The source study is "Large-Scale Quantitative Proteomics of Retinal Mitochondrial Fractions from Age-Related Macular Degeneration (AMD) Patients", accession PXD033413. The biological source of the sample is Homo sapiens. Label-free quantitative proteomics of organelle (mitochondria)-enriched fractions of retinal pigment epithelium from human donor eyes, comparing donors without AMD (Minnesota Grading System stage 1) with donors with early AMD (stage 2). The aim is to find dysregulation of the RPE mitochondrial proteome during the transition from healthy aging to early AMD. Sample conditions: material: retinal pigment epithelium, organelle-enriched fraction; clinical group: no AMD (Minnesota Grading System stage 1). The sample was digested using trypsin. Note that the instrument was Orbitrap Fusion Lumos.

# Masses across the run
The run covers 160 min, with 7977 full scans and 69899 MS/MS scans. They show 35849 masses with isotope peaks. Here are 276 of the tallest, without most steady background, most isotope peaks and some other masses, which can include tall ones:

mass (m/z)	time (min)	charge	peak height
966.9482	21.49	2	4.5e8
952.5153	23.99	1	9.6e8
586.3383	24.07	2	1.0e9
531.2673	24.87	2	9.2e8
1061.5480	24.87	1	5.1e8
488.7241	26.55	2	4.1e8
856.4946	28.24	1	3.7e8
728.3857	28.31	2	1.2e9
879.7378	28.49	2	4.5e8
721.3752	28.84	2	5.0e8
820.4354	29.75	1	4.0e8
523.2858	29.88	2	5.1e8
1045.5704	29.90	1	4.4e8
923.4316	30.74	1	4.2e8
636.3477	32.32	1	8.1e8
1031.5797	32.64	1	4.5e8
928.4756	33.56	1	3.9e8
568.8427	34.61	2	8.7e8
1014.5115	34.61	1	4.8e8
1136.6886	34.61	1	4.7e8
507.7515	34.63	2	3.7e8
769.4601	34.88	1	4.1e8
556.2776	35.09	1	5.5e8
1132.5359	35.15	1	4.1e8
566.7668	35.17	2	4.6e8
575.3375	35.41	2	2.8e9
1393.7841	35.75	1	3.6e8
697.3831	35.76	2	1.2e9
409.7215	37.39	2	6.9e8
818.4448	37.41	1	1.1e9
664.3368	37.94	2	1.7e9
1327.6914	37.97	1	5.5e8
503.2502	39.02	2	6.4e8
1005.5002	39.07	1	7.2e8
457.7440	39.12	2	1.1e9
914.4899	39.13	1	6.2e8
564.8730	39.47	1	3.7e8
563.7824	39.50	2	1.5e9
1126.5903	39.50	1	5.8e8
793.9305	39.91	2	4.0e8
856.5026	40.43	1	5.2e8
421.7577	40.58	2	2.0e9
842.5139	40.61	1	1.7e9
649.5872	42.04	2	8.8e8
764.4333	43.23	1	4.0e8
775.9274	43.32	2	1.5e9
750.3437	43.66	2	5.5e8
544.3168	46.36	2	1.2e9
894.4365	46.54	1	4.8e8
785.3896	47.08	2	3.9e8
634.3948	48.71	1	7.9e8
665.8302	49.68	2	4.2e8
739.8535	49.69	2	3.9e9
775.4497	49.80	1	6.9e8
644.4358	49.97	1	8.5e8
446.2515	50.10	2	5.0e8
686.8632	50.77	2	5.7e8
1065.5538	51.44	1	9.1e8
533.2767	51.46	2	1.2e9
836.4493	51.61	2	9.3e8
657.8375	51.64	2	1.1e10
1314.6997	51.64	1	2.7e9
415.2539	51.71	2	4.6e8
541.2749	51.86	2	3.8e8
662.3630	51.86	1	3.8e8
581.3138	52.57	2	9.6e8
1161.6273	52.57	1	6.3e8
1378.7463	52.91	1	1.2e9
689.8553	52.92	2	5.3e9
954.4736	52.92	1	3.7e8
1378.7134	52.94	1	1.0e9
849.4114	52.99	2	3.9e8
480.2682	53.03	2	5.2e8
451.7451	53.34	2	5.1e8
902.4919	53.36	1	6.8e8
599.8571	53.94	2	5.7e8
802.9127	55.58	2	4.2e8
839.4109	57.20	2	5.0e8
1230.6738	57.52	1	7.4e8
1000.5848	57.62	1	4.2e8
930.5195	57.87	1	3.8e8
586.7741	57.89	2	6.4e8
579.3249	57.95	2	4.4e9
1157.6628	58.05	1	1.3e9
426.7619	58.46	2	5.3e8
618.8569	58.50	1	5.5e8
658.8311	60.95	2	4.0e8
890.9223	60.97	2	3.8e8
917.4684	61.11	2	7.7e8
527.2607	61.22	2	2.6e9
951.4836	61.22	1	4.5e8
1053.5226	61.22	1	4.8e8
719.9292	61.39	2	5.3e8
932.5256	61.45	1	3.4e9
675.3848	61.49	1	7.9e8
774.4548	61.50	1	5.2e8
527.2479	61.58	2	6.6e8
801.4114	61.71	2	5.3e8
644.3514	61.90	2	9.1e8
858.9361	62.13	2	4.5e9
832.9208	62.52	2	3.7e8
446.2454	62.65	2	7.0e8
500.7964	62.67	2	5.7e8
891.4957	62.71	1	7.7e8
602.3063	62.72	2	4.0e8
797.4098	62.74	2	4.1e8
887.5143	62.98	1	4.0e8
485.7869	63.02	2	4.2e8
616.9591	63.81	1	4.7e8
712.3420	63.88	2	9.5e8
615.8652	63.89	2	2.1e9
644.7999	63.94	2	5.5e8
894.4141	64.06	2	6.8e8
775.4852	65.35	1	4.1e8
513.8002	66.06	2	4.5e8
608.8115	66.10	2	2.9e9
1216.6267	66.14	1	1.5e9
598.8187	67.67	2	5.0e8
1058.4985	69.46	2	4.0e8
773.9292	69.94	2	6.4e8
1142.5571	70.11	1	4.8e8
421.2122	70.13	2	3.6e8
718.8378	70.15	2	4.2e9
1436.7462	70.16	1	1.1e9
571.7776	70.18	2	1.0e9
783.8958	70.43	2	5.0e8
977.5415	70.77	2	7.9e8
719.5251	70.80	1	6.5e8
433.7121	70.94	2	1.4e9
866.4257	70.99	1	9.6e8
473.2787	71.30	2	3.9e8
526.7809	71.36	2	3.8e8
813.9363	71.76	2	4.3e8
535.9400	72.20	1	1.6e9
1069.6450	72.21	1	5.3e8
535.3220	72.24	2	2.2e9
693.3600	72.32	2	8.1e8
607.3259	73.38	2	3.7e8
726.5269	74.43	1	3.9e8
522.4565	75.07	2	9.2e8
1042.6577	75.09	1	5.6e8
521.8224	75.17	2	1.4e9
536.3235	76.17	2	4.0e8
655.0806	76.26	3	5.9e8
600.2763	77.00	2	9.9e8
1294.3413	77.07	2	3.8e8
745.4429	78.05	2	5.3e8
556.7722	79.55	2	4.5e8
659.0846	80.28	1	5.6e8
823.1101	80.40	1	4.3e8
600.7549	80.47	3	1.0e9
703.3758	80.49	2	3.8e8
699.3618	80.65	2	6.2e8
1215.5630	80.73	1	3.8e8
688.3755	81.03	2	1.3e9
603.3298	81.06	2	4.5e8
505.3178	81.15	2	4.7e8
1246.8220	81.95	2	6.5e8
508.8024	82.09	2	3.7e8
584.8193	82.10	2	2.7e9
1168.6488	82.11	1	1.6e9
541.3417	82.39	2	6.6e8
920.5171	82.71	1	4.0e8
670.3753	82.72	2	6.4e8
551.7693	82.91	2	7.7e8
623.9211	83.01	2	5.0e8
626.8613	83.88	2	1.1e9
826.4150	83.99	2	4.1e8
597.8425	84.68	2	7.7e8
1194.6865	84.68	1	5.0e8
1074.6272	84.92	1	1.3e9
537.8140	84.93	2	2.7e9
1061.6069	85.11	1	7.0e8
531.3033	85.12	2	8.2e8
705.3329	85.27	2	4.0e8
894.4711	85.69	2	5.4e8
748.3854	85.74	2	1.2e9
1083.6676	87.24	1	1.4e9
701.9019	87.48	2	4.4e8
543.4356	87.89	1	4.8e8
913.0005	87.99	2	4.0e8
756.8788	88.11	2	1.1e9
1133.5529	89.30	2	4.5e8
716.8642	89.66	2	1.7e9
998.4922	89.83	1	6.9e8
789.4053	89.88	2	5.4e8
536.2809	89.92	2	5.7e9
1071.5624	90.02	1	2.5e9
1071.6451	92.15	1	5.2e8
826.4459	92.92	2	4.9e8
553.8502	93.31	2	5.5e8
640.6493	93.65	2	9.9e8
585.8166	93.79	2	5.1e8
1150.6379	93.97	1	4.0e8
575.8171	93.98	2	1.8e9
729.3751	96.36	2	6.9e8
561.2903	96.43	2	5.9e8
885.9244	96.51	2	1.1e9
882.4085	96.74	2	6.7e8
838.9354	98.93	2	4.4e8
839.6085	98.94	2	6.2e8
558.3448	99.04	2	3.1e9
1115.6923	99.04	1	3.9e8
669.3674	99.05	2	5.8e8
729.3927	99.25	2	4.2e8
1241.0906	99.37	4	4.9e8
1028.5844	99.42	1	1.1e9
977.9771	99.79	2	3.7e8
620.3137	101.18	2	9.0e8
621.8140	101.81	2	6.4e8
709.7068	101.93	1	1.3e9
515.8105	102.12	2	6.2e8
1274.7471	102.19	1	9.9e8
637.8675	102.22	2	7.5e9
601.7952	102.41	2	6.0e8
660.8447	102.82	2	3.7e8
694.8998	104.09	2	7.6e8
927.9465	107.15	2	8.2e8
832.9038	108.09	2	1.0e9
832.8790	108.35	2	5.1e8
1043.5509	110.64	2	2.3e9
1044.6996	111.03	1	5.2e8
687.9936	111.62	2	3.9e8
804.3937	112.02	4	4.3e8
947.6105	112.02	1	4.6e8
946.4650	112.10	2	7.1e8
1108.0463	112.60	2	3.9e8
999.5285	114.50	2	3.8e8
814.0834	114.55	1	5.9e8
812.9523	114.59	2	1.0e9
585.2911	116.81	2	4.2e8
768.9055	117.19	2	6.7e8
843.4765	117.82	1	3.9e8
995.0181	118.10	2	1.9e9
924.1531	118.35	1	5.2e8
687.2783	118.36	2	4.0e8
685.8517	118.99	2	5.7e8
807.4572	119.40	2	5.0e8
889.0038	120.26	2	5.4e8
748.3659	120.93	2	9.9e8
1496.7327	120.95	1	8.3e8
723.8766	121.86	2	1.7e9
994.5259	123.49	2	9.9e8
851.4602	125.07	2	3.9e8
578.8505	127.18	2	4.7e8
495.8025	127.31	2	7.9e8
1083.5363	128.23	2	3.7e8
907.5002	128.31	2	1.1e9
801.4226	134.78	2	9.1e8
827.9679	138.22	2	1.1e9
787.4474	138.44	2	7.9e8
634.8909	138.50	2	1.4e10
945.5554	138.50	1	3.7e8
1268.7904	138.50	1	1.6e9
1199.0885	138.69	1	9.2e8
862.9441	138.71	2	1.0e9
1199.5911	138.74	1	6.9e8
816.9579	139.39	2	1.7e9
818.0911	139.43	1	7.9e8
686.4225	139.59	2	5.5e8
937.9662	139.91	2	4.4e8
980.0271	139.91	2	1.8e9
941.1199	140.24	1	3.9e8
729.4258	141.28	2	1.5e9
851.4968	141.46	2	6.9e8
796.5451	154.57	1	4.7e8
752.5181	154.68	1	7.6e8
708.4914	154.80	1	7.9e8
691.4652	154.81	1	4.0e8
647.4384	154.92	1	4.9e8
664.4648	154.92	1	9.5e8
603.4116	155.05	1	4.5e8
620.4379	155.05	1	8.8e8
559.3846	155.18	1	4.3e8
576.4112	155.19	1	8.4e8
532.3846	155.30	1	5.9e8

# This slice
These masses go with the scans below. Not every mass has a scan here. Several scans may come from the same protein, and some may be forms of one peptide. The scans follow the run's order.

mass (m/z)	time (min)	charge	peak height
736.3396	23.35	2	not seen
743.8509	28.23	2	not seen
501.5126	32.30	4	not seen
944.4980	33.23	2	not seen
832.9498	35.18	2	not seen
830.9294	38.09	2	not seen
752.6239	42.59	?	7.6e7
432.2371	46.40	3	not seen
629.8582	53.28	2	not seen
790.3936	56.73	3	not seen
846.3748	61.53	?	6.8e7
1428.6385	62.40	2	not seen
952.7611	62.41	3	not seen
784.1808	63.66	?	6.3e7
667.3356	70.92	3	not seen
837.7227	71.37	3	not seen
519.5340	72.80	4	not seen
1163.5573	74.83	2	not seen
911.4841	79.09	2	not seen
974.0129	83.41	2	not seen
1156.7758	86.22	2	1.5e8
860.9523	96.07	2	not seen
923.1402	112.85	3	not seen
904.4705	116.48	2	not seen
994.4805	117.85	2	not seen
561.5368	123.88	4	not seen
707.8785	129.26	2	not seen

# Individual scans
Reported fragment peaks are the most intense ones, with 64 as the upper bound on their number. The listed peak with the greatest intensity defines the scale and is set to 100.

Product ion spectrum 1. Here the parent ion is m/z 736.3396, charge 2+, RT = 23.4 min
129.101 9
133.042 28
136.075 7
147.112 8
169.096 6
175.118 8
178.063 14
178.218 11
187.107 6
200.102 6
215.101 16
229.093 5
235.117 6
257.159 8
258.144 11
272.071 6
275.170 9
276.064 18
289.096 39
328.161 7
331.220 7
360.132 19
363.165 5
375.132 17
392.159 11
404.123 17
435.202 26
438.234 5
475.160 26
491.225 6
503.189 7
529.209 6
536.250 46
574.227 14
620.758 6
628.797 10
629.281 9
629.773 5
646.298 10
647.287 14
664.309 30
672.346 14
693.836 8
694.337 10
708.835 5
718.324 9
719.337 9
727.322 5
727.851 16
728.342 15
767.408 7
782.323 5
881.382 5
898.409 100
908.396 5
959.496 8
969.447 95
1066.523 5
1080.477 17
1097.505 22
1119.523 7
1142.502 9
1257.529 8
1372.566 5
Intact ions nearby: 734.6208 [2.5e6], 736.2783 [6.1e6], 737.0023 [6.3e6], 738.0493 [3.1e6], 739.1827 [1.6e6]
Peptide call: NTHC[Carbamidomethyl]SSLPHYQK
Match confidence: 90%
Assignments:
y1 147.112
y2 275.170
y3 438.234
y5 672.346
y8 959.496
y9 1119.523
y10 2+ 628.797
y1-H2O 129.101
y2-H2O 257.159
y2-NH3 258.144
b7-H2O 782.323
b7-NH3 2+ 392.159
p-H2O 2+ 727.322
imm C(cam) 133.042
imm Y 136.075

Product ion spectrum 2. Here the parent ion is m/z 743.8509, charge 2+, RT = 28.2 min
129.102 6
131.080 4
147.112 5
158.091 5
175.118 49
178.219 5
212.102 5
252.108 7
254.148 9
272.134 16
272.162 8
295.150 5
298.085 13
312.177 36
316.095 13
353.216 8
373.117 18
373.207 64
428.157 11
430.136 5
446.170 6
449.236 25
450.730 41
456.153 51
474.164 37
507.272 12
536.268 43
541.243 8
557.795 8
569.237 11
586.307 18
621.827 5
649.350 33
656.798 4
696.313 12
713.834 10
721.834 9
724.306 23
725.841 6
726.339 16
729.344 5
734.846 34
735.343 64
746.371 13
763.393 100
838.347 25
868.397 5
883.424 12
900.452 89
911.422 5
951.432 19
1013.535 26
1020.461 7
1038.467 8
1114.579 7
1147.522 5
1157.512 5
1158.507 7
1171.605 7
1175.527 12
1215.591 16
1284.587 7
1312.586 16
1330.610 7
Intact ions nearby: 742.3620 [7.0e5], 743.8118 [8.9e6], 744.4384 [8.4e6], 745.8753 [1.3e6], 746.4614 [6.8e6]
Peptide call: C[Pyro-carbamidomethyl]TAGTLHNLSHHR
Match confidence: 75%
Not ruled out: other, 25%
Assignments:
y1 175.118
y2 312.177
y3 449.236
y4 536.268
y5 649.350
y6 763.393
y7 900.452
y7 2+ 450.730
y8 1013.535
y8 2+ 507.272
y9 1114.579
y9 2+ 557.795
y10 1171.605
y10 2+ 586.307
y11 2+ 621.827
b3 316.095
b4 373.117
b5 474.164
b7 724.306
b8 838.347
b9 951.432
b10 1038.467
b11 1175.527
b12 1312.586
b12 2+ 656.798
y1-NH3 158.091
y2-NH3 295.150
y6-NH3 746.371
y7-NH3 883.424
b3-H2O 298.085
b5-H2O 456.153
b6-H2O 569.237
b10-H2O 1020.461
b11-H2O 1157.512
a5 446.170
a7 696.313
a11 1147.522
a12 1284.587
p-H2O 2+ 734.846
p-NH3 2+ 735.343
int HN 252.108
int GTL-H2O 254.148
int GTL 272.162
b11-H2O 13C 1158.507

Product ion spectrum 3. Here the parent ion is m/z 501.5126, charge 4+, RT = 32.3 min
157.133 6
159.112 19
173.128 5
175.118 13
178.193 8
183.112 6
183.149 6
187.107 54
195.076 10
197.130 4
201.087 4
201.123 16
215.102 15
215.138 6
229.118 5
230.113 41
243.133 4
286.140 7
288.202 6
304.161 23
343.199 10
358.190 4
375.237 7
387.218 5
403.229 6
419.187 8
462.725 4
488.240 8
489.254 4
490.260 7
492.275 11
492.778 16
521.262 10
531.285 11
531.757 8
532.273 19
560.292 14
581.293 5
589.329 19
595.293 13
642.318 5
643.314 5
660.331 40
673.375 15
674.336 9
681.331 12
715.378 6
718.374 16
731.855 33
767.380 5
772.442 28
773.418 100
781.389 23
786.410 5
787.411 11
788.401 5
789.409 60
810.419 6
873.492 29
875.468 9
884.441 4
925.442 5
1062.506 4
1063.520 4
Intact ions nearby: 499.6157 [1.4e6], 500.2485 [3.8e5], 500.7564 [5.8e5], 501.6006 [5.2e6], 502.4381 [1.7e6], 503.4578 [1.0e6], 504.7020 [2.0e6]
Peptide call: AAISVVTAEVHDSKPHEGR
Match confidence: 99%
Assignments:
y1 175.118
y5 595.293
y7 810.419
y8 925.442
y9 1062.506
y9 2+ 531.757
y10 2+ 581.293
y12 2+ 681.331
y13 2+ 731.855
y13 3+ 488.240
y14 2+ 781.389
y14 3+ 521.262
b4 343.199

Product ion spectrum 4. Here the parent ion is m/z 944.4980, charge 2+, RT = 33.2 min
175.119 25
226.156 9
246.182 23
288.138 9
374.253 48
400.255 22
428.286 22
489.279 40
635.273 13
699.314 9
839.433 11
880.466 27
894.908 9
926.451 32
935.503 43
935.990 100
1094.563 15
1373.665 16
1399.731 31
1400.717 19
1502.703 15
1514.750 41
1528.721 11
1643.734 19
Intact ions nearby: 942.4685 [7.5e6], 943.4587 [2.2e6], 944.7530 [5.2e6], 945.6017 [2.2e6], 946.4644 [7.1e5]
Peptide call: LPKPSRDELFTDDKAR
Match confidence: 90%
Assignments:
y1 175.119
y3 374.253
y4 489.279
y9 1094.563
y14 2+ 839.433
b12 1399.731
b13 1514.750
p-H2O 2+ 935.503
p-NH3 2+ 935.990
int PK 226.156

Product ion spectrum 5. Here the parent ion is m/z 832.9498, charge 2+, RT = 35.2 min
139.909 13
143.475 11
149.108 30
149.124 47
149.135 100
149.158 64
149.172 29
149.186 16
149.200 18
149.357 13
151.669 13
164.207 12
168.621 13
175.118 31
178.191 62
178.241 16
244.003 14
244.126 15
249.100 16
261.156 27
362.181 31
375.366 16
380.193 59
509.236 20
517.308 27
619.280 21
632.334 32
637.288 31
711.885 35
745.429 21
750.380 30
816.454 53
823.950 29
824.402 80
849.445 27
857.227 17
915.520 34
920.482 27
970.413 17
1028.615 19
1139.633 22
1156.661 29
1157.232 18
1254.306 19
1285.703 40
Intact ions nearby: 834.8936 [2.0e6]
Peptide call: ELHEQLVALDKQNK
Match confidence: 99%
Assignments:
y2 261.156
y4 517.308
y5 632.334
y6 745.429
y7 816.454
y8 915.520
y9 1028.615
y10 1156.661
y11 1285.703
y12 2+ 711.885
b3 380.193
b4 509.236
b5 637.288
b6 750.380
b7 849.445
b8 920.482
y2-NH3 244.126
y10-NH3 1139.633
b3-H2O 362.181
b5-H2O 619.280
p-H2O 2+ 823.950

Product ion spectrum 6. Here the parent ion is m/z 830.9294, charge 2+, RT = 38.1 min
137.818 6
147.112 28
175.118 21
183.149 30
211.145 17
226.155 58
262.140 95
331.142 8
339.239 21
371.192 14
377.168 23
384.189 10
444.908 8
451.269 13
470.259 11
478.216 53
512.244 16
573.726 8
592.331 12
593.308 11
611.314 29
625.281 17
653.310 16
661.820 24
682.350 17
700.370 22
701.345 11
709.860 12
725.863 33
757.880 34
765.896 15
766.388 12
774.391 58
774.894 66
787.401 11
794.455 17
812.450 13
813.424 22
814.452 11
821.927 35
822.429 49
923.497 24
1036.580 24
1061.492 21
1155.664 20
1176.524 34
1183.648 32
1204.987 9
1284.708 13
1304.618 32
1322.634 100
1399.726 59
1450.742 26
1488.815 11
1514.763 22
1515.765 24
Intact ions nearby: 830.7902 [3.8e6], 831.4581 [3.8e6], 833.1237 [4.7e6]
Against scan 4, this peptide measures about 227.14 Da lighter. The peaks in common include that scan's b12 and b13. Moved by the same mass, divided by the ion's charge: that scan's y3 to 147.112 (y1 here), y4 to 262.140 (y2 here), y14 2+ to 725.863 (y12 2+ here).
Peptide call: LPKPSRDELFTDDK
Match confidence: 99%
Assignments:
y1 147.112
y2 262.140
y3 377.168
y4 478.216
y5 625.281
y11 1322.634
y11 2+ 661.820
y12 1450.742
y12 2+ 725.863
y13 2+ 774.391
b2 211.145
b3 339.239
b7 794.455
b8 923.497
b9 1036.580
b10 1183.648
b10 2+ 592.331
b11 1284.708
b12 1399.726
b12 2+ 700.370
b13 1514.763
b13 2+ 757.880
y11-H2O 1304.618
y11-NH3 2+ 653.310
a2 183.149
a10 1155.664
p-H2O 2+ 821.927
p-NH3 2+ 822.429
int PK 226.155
y13 2+ 13C 774.894
b13 13C 1515.765

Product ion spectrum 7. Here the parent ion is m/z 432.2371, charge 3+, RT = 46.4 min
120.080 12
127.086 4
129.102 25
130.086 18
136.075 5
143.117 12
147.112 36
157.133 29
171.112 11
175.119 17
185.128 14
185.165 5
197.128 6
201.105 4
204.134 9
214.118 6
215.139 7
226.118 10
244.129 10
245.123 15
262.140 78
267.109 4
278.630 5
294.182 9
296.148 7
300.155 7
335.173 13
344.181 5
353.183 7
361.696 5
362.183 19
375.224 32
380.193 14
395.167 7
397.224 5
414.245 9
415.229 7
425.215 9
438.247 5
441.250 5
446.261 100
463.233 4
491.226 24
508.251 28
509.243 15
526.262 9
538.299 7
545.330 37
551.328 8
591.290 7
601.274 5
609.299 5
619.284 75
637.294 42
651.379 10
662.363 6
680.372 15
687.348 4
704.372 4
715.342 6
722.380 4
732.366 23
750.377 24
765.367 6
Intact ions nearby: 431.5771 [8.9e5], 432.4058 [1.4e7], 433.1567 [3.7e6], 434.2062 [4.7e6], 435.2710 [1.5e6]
Relative to scan 5, this peptide measures about 370.20 Da lighter. Recurring here: that scan's b3, b5 and b6. Shifted by that mass: scan 5's y4 to 147.112 (y1 here), y5 to 262.140 (y2 here), y6 to 375.224 (y3 here), y7 to 446.261 (y4 here), y8 to 545.330 (y5 here).
Peptide call: ELHEQLVALDK
Match confidence: 99%
Assignments:
y1 147.112
y2 262.140
y3 375.224
y4 446.261
y5 545.330
b3 380.193
b5 637.294
b6 750.377
y1-H2O 129.102
y1-NH3 130.086
y2-H2O 244.129
b3-H2O 362.183
b4-H2O 491.226
b5-H2O 619.284
b6-H2O 732.366
a2 215.139
a5 609.299
a6 722.380
int VA-CO 143.117
int AL-CO 157.133
int VA 171.112
int AL 185.128
int HE 267.109
int ALD 300.155
int HEQ 395.167
int LHEQ 508.251

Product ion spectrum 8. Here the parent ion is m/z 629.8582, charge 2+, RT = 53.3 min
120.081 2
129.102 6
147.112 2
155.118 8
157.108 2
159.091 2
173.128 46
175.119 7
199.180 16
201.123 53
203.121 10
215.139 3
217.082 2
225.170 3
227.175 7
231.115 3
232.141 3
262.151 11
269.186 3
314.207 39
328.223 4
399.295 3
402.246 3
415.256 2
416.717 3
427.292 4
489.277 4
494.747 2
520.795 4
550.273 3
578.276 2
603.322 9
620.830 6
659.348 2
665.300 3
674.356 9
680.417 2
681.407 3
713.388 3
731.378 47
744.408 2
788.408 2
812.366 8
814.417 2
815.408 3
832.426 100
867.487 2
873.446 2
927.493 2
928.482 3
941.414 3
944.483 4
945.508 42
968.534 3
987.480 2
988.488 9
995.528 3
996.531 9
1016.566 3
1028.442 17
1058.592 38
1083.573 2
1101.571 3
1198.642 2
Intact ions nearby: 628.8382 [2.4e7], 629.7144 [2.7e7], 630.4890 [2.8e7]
Peptide call: TVLITGANSGLGR
Match confidence: 99%
Assignments:
y1 175.119
y2 232.141
y4 402.246
y5 489.277
y6 603.322
y7 674.356
y8 731.378
y9 832.426
y9 2+ 416.717
y10 945.508
y11 1058.592
b2 201.123
b3 314.207
b4 427.292
y1-H2O 157.108
y9-H2O 814.417
y9-NH3 815.408
y10-H2O 927.493
y10-NH3 928.482
y11-H2O 2+ 520.795
a2 173.128
a4 399.295
int LI-CO 199.180
int IT 215.139
int LI 227.175
int LIT 328.223

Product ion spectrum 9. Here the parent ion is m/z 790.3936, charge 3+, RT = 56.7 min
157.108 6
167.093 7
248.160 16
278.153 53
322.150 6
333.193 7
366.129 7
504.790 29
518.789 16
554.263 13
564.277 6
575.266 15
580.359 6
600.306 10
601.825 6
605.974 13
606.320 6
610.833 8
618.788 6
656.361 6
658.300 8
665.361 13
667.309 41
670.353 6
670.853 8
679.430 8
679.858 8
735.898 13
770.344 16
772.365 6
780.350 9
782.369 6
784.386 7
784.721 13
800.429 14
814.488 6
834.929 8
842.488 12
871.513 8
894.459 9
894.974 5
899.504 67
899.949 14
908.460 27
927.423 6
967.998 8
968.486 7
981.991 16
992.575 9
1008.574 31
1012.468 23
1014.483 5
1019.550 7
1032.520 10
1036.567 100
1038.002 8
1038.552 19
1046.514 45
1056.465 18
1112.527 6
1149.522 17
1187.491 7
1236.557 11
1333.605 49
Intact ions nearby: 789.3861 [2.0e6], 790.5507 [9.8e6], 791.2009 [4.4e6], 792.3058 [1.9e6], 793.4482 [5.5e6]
Peptide call: RPVGIGVYGHPSHLESEFEMK
Match confidence: 99%
Assignments:
y2 278.153
y4 554.263
y6 770.344
y8 1012.468
y9 1149.522
y9 2+ 575.266
y10 1236.557
y10 2+ 618.788
y11 1333.605
y11 2+ 667.309
b6 580.359
b7 679.430
b8 842.488
b9 899.504
b10 1036.567
b10 2+ 518.789
b12 2+ 610.833
b14 2+ 735.898
b15 2+ 800.429
b17 2+ 908.460
b18 2+ 981.991
b19 2+ 1046.514
y11-H2O 2+ 658.300
b10-NH3 1019.550
b12-H2O 2+ 601.825
b13-H2O 2+ 670.353
b13-NH3 2+ 670.853
b16-H2O 2+ 834.929
b17-NH3 2+ 899.949
b19-NH3 2+ 1038.002
a8 814.488
a9 871.513
a10 1008.574
p-H2O 3+ 784.386
p-NH3 3+ 784.721
int HPS 322.150
int PSHLE 564.277

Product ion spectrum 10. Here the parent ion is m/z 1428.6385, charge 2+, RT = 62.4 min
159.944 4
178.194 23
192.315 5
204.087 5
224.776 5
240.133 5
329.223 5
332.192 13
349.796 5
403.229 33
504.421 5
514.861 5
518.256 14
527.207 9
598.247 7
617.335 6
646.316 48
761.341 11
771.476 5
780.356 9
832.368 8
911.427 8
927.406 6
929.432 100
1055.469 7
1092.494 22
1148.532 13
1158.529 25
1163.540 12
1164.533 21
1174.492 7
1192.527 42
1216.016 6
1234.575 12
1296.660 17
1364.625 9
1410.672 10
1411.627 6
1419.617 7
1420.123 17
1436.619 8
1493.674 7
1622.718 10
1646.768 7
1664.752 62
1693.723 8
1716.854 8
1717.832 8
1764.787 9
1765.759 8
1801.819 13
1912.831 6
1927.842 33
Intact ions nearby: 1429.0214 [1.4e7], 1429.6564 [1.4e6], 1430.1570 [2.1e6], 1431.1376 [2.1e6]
Peptide call: VYYDGTVEQHPFGEAAYPADGADAGQK
Match confidence: 99%
Assignments:
y3 332.192
y4 403.229
y5 518.256
y7 646.316
y8 761.341
y10 929.432
y11 1092.494
y12 1163.540
y13 1234.575
y17 1664.752
y18 1801.819
y23 2+ 1158.529
b5 598.247
b8 927.406
b9 1055.469
b10 1192.527
b13 1493.674
b14 1622.718
b16 1764.787
b17 1927.842
y10-H2O 911.427
y19-NH3 1912.831
b7-H2O 780.356
a10 1164.533
p-NH3 2+ 1420.123
int PADGAD 527.207

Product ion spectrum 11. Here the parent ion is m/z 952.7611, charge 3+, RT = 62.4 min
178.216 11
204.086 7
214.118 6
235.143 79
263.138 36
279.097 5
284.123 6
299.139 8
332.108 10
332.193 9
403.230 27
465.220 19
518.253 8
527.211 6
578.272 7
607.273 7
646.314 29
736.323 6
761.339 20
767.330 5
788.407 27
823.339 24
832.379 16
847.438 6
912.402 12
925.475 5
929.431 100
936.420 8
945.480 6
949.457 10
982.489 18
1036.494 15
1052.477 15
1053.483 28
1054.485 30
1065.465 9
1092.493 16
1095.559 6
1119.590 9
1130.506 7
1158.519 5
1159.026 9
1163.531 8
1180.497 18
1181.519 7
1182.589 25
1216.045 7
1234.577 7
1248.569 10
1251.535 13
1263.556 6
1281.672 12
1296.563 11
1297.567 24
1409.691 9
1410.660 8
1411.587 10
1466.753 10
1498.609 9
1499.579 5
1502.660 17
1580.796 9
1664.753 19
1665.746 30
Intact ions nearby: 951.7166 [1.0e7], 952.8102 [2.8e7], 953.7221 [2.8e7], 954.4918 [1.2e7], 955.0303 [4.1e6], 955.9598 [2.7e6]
Same neutral mass as scan 10, in a different charge state and at about the same time. Shared peaks include scan 10's y7, y8, y10, y11, y12, y13, y17 and y23 2+.
Peptide call: VYYDGTVEQHPFGEAAYPADGADAGQK
Match confidence: 99%
Assignments:
y3 332.193
y4 403.230
y5 518.253
y7 646.314
y8 761.339
y9 832.379
y10 929.431
y10 2+ 465.220
y11 1092.493
y12 1163.531
y13 1234.577
y17 1664.753
y23 2+ 1158.519
y24 2+ 1216.045
y25 2+ 1297.567
b2 263.138
y10-NH3 912.402
a2 235.143
int YD 279.097
int PAD 284.123
int PADGAD 527.211
y23 2+ 13C 1159.026
y17 13C 1665.746

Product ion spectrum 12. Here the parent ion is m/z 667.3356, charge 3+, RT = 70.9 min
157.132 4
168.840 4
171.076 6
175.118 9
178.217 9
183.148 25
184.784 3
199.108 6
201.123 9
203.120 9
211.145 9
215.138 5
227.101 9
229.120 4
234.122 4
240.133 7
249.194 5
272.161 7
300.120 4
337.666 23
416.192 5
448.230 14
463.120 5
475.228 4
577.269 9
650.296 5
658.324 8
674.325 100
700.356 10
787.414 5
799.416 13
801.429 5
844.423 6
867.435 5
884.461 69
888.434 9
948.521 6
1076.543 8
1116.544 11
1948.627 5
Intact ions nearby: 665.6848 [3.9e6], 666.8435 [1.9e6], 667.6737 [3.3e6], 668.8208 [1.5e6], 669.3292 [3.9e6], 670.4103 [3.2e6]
Peptide call: LDKVDEVSTEPIPESWR
Match confidence: 99%
Assignments:
y1 175.118
y3 448.230
y4 577.269
y5 674.325
y5 2+ 337.666
y6 787.414
y7 884.461
b2 229.120
b6 700.356
b7 799.416
b10 1116.544
y7-NH3 867.435
a2 201.123
int PI-CO 183.148
int EP-CO 199.108
int PI 211.145
int EP 227.101

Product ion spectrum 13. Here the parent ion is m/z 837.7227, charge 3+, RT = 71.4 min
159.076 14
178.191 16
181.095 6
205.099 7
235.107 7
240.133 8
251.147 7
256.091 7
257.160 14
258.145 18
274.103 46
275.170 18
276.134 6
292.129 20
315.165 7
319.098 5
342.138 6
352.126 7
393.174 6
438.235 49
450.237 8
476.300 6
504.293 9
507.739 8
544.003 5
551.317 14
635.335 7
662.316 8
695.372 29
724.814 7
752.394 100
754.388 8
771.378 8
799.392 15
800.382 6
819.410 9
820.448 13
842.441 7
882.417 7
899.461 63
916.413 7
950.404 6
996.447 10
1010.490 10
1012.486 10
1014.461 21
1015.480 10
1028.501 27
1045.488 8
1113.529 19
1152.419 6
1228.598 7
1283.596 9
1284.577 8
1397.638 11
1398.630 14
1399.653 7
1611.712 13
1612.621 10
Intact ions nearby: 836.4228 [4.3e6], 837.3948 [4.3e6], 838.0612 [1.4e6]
Peptide call: no reliable match

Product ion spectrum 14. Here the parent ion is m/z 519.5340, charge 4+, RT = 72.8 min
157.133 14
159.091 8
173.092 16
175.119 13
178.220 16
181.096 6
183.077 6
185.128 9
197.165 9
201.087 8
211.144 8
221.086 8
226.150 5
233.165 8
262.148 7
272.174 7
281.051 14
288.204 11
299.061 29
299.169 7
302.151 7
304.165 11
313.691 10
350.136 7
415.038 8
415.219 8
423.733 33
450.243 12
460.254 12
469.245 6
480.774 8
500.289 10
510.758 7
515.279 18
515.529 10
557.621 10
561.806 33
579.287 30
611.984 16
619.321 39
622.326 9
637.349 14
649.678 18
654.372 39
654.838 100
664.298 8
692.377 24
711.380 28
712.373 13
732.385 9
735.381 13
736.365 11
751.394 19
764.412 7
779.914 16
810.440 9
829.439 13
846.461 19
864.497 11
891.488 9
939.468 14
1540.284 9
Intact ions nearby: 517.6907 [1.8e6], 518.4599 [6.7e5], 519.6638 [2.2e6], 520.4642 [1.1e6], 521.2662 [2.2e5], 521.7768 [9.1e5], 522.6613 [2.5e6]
Peptide call: KLFQHIADYLPSYARPR
Match confidence: 99%
Assignments:
y1 175.119
y2 272.174
y7 846.461
y7 2+ 423.733
y9 2+ 561.806
y10 2+ 619.321
y11 2+ 654.838
y12 2+ 711.380
y13 2+ 779.914
y15 3+ 611.984
y16 3+ 649.678
b5 654.372
y6-NH3 732.385
y7-NH3 829.439
y7-NH3 2+ 415.219
b4-NH3 500.289
b5-NH3 637.349
p-NH3 4+ 515.279
p 3+ 692.377
int IA-CO 157.133
int IA 185.128
int LP 211.144
int ADY 350.136
int QHIA 450.243
p-NH3 4+ 13C 515.529

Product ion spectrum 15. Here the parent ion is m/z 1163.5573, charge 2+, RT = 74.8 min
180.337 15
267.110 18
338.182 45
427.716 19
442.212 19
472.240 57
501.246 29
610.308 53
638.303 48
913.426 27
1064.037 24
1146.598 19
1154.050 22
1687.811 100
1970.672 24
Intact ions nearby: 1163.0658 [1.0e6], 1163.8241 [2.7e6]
Peptide call: SHLYHPGSPWPIGTSMSLSDR with an M+1 precursor
Match confidence: 60%
Not ruled out: other, 40%
Assignments:
y16 1687.811
b3 338.182
b4 501.246
b5 638.303
a5 610.308
p-H2O 2+ 1154.050

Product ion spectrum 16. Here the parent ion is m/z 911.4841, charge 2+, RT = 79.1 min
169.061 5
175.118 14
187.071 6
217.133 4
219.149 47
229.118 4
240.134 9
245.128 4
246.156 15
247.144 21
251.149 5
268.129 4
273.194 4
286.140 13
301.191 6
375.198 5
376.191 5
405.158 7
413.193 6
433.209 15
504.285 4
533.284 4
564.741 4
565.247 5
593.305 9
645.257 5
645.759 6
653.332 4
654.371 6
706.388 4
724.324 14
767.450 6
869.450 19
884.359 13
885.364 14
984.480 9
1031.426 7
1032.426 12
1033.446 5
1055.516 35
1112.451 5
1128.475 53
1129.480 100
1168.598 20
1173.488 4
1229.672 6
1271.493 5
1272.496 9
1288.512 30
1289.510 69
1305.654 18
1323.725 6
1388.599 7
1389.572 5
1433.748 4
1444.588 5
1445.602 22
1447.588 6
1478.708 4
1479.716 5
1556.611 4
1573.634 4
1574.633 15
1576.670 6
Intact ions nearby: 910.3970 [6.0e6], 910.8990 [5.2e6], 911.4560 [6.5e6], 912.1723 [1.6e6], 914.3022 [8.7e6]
Compared with scan 14, the neutral mass is about 253.15 Da lighter. Shared peaks include that scan's b5 and y1. Shifted by that mass, divided by the ion's charge: scan 14's y7 to 593.305 (y5 here), y13 2+ to 653.332 (y11 2+ here).
Peptide call: KLFQHIADYLPSYAR
Match confidence: 99%
Assignments:
y1 175.118
y2 246.156
y5 593.305
y6 706.388
y7 869.450
y8 984.480
y9 1055.516
y10 1168.598
y11 1305.654
y11 2+ 653.332
b5 654.371
b6 767.450
b10 1229.672
int FQH 413.193

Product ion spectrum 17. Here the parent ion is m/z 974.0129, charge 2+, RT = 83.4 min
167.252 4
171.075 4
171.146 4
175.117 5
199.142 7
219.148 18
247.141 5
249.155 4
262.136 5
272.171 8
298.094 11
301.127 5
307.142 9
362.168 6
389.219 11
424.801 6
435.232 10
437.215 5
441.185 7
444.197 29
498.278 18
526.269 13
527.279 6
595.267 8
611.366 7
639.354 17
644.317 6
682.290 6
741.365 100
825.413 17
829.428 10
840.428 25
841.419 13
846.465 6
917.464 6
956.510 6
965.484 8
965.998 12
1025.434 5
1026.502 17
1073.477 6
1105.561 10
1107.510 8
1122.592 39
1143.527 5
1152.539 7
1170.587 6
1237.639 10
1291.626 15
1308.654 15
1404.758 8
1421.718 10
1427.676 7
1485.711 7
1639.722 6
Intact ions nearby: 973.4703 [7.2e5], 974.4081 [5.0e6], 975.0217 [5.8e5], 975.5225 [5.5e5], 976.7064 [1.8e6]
Compared with scan 14, the neutral mass is about 128.10 Da lighter. Recurring here: scan 14's y1, y2 and y7. Moved by the same mass: that scan's b5 to 526.269 (b4 here).
Peptide call: LFQHIADYLPSYARPR
Match confidence: 99%
Assignments:
y1 175.117
y2 272.171
y7 846.465
y9 1122.592
y10 1237.639
y11 1308.654
y12 1421.718
y15 2+ 917.464
b3 389.219
b4 526.269
b5 639.354
b7 825.413
y7-NH3 829.428
y9-NH3 1105.561
y11-NH3 1291.626
a4 498.278
p-NH3 2+ 965.484

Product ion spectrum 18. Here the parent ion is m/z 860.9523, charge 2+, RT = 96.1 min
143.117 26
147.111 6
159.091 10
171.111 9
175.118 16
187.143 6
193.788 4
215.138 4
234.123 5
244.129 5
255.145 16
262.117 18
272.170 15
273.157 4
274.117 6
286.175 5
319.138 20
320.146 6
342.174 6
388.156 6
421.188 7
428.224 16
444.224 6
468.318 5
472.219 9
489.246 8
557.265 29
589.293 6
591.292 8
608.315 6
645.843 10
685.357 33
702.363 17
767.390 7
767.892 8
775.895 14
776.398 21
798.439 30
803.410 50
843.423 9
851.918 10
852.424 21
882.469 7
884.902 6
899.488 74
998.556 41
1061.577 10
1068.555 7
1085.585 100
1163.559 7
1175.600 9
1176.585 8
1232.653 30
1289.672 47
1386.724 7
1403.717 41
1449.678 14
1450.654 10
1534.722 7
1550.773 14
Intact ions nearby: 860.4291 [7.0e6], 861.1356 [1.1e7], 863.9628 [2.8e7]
Peptide call: GIFNGFSVTLKED[Dehydrated]GVR
Match confidence: 85%
Not ruled out: other, 15%
Assignments:
y1 175.118
y4 428.224
y5 557.265
y6 685.357
y7 798.439
y8 899.488
y9 998.556
y10 1085.585
y11 1232.653
y12 1289.672
y13 1403.717
y13 2+ 702.363
y14 1550.773
y14 2+ 775.895
b2 171.111
b5 489.246
y8-NH3 882.469
y10-NH3 1068.555
y11-NH3 2+ 608.315
b5-NH3 472.219
a2 143.117
int TL-CO 187.143
int TL 215.138
int FN-CO 234.123
int FN 262.117
int FNG 319.138
y14 2+ 13C 776.398

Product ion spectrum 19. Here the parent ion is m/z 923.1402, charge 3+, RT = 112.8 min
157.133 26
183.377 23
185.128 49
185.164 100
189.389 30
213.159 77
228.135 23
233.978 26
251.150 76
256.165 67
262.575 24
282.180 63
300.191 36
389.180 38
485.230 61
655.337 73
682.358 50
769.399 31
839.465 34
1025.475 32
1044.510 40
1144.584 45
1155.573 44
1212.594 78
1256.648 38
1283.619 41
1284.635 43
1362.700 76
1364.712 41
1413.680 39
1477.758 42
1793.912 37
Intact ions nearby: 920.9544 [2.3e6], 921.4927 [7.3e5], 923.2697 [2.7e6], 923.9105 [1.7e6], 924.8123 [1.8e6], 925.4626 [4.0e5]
Peptide call: VLSVC[Carbamidomethyl]SSNKPAIVEAGGMQALGLHLTD
Match confidence: 90%
Assignments:
y4 485.230
y6 655.337
y8 839.465
y11 1155.573
y12 1212.594
y13 1283.619
b2 213.159
b3 300.191
b12 1256.648
b3-H2O 282.180
b15-H2O 2+ 769.399
a2 185.164
int AI-CO 157.133
int AI 185.128
int LH 251.150

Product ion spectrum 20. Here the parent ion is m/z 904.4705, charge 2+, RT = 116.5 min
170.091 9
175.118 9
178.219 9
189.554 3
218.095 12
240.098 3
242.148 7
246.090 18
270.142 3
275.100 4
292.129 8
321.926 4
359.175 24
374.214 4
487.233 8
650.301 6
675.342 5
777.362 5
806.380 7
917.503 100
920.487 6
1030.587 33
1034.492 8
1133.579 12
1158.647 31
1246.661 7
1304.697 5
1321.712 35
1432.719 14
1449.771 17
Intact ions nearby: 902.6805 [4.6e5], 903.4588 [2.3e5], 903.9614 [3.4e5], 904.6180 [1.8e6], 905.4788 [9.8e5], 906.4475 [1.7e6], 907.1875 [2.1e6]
Peptide call: NMLQYQLPSSLSSLAR
Match confidence: 90%
Assignments:
y1 175.118
y9 917.503
y10 1030.587
y11 1158.647
y12 1321.712
y13 1449.771
b2 246.090
b3 359.175
b4 487.233
b5 650.301
a2 218.095
int LQ 242.148
int QY 292.129

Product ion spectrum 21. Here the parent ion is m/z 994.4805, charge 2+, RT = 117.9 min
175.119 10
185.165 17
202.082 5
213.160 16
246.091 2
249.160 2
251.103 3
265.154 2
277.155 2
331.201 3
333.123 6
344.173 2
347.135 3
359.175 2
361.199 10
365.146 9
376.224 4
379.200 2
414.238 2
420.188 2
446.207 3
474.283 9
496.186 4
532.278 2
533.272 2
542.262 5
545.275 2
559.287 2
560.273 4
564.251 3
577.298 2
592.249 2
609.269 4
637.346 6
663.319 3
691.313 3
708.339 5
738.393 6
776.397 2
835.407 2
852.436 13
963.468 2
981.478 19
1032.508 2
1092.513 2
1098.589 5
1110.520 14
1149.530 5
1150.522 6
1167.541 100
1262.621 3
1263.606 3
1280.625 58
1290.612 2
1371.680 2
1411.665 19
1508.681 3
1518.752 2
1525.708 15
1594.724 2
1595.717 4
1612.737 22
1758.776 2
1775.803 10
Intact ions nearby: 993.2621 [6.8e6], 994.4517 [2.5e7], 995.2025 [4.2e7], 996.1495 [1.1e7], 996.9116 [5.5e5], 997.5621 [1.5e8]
Peptide call: VLYSNMLGEENTYLWR
Match confidence: 99%
Assignments:
y1 175.119
y2 361.199
y3 474.283
y4 637.346
y5 738.393
y6 852.436
y7 981.478
y8 1110.520
y9 1167.541
y10 1280.625
y11 1411.665
y12 1525.708
y13 1612.737
y14 1775.803
b2 213.160
b3 376.224
b5 577.298
b6 708.339
y2-NH3 344.173
y6-NH3 835.407
y7-H2O 963.468
y8-H2O 1092.513
y9-H2O 1149.530
y9-NH3 1150.522
y10-H2O 1262.621
y10-NH3 1263.606
y12-NH3 1508.681
y13-H2O 1594.724
y13-NH3 1595.717
y14-NH3 1758.776
b5-H2O 559.287
b5-NH3 560.273
b6-NH3 691.313
a2 185.165
int SN 202.082
int NM 246.091
int LY-CO 249.160
int YS 251.103
int LY 277.155
int SNM 333.123
int YSN-H2O 347.135
int NML 359.175
int YSN 365.146
int SNML 446.207
int YSNM 496.186

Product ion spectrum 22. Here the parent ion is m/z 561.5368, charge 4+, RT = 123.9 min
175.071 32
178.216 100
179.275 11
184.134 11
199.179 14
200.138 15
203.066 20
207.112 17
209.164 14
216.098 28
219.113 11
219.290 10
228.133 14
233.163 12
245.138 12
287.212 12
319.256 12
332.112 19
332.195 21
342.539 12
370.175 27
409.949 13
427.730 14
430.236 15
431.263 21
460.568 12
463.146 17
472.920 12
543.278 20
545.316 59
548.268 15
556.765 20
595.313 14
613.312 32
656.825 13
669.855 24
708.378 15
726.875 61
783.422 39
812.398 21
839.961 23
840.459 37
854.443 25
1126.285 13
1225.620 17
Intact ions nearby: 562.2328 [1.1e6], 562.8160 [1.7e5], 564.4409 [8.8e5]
Peptide call: DSFSQLINLLEEKDHEAVR
Match confidence: 90%
Assignments:
y7 854.443
y7 2+ 427.730
y9 2+ 556.765
y10 1225.620
y10 2+ 613.312
y11 2+ 669.855
y12 2+ 726.875
y13 2+ 783.422
y14 2+ 839.961
b2 203.066
a2 175.071
y14 2+ 13C 840.459

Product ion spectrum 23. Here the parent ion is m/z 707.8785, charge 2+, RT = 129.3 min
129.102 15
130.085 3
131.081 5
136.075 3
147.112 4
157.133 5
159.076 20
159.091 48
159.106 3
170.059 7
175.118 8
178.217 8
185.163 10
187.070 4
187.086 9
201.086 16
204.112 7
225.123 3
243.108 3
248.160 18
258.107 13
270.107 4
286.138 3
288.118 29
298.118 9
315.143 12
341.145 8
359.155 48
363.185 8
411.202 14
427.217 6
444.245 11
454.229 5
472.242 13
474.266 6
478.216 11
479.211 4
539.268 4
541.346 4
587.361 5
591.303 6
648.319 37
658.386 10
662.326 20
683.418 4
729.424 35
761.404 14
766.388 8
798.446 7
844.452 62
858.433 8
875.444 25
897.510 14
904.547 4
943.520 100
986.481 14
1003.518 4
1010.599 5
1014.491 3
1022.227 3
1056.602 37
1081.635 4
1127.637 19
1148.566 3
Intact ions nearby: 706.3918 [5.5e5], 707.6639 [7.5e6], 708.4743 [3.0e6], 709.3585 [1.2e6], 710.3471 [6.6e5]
Peptide call: TGEAIVDAALS[Formyl]ALR
Match confidence: 85%
Not ruled out: other, 15%
Assignments:
y1 175.118
y4 474.266
y6 658.386
y7 729.424
y8 844.452
y9 943.520
y10 1056.602
y11 1127.637
b2 159.076
b3 288.118
b4 359.155
b5 472.242
b3-H2O 270.107
b4-H2O 341.145
b5-H2O 454.229
a2 131.081
a5 444.245
int GE 187.070
int EA 201.086
int GEA 258.107
int VDA 286.138

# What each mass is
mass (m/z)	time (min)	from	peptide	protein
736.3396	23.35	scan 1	NTHC[Carbamidomethyl]SSLPHYQK	MATR3
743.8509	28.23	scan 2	C[Pyro-carbamidomethyl]TAGTLHNLSHHR (uncertain)	CTNNB1, if the peptide is right
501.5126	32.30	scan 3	AAISVVTAEVHDSKPHEGR	MERTK
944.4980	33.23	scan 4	LPKPSRDELFTDDKAR	CPT2
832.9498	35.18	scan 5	ELHEQLVALDKQNK	CPT2
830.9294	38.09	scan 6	LPKPSRDELFTDDK	CPT2
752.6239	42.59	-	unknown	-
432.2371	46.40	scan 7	ELHEQLVALDK	CPT2
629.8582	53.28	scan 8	TVLITGANSGLGR	RDH14
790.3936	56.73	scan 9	RPVGIGVYGHPSHLESEFEMK	C6orf120
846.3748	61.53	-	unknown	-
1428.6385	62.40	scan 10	VYYDGTVEQHPFGEAAYPADGADAGQK	C6orf120
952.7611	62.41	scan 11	VYYDGTVEQHPFGEAAYPADGADAGQK	C6orf120
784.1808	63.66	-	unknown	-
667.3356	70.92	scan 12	LDKVDEVSTEPIPESWR	SLC27A2
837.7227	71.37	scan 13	unknown	-
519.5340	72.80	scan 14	KLFQHIADYLPSYARPR	SLC27A2
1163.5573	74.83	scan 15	SHLYHPGSPWPIGTSMSLSDR with an M+1 precursor (uncertain)	NEO1, if the peptide is right
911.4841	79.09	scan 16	KLFQHIADYLPSYAR	SLC27A2
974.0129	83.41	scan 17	LFQHIADYLPSYARPR	SLC27A2
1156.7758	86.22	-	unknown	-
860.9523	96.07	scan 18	GIFNGFSVTLKED[Dehydrated]GVR	SLC25A3
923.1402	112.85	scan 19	VLSVC[Carbamidomethyl]SSNKPAIVEAGGMQALGLHLTD	CTNNB1
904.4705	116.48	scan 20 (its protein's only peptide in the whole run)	NMLQYQLPSSLSSLAR	ABCA1 (rests on one peptide)
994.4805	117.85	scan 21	VLYSNMLGEENTYLWR	SLC25A3
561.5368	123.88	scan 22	DSFSQLINLLEEKDHEAVR	ARL15
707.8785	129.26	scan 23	TGEAIVDAALS[Formyl]ALR	PDIA6

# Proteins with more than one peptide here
- Scans 4, 5, 6 and 7: 4 peptides of Carnitine O-palmitoyltransferase 2, mitochondrial (CPT2, P23786). These scans cover residues 94-107 and 226-241 of its 658 residues.
- Scans 9, 10 and 11: 2 peptides of UPF0669 protein C6orf120 (C6orf120, Q7Z4R8). These scans cover residues 112-159 of its 191 residues.
- Scans 12, 14, 16 and 17: 4 peptides of Long-chain fatty acid transport protein 2 (SLC27A2, O14975). These scans cover residues 195-211 and 541-557 of its 620 residues.
- Scans 18 and 21: 2 peptides of Solute carrier family 25 member 3 (SLC25A3, Q00325). These scans cover residues 102-117 and 146-161 of its 362 residues.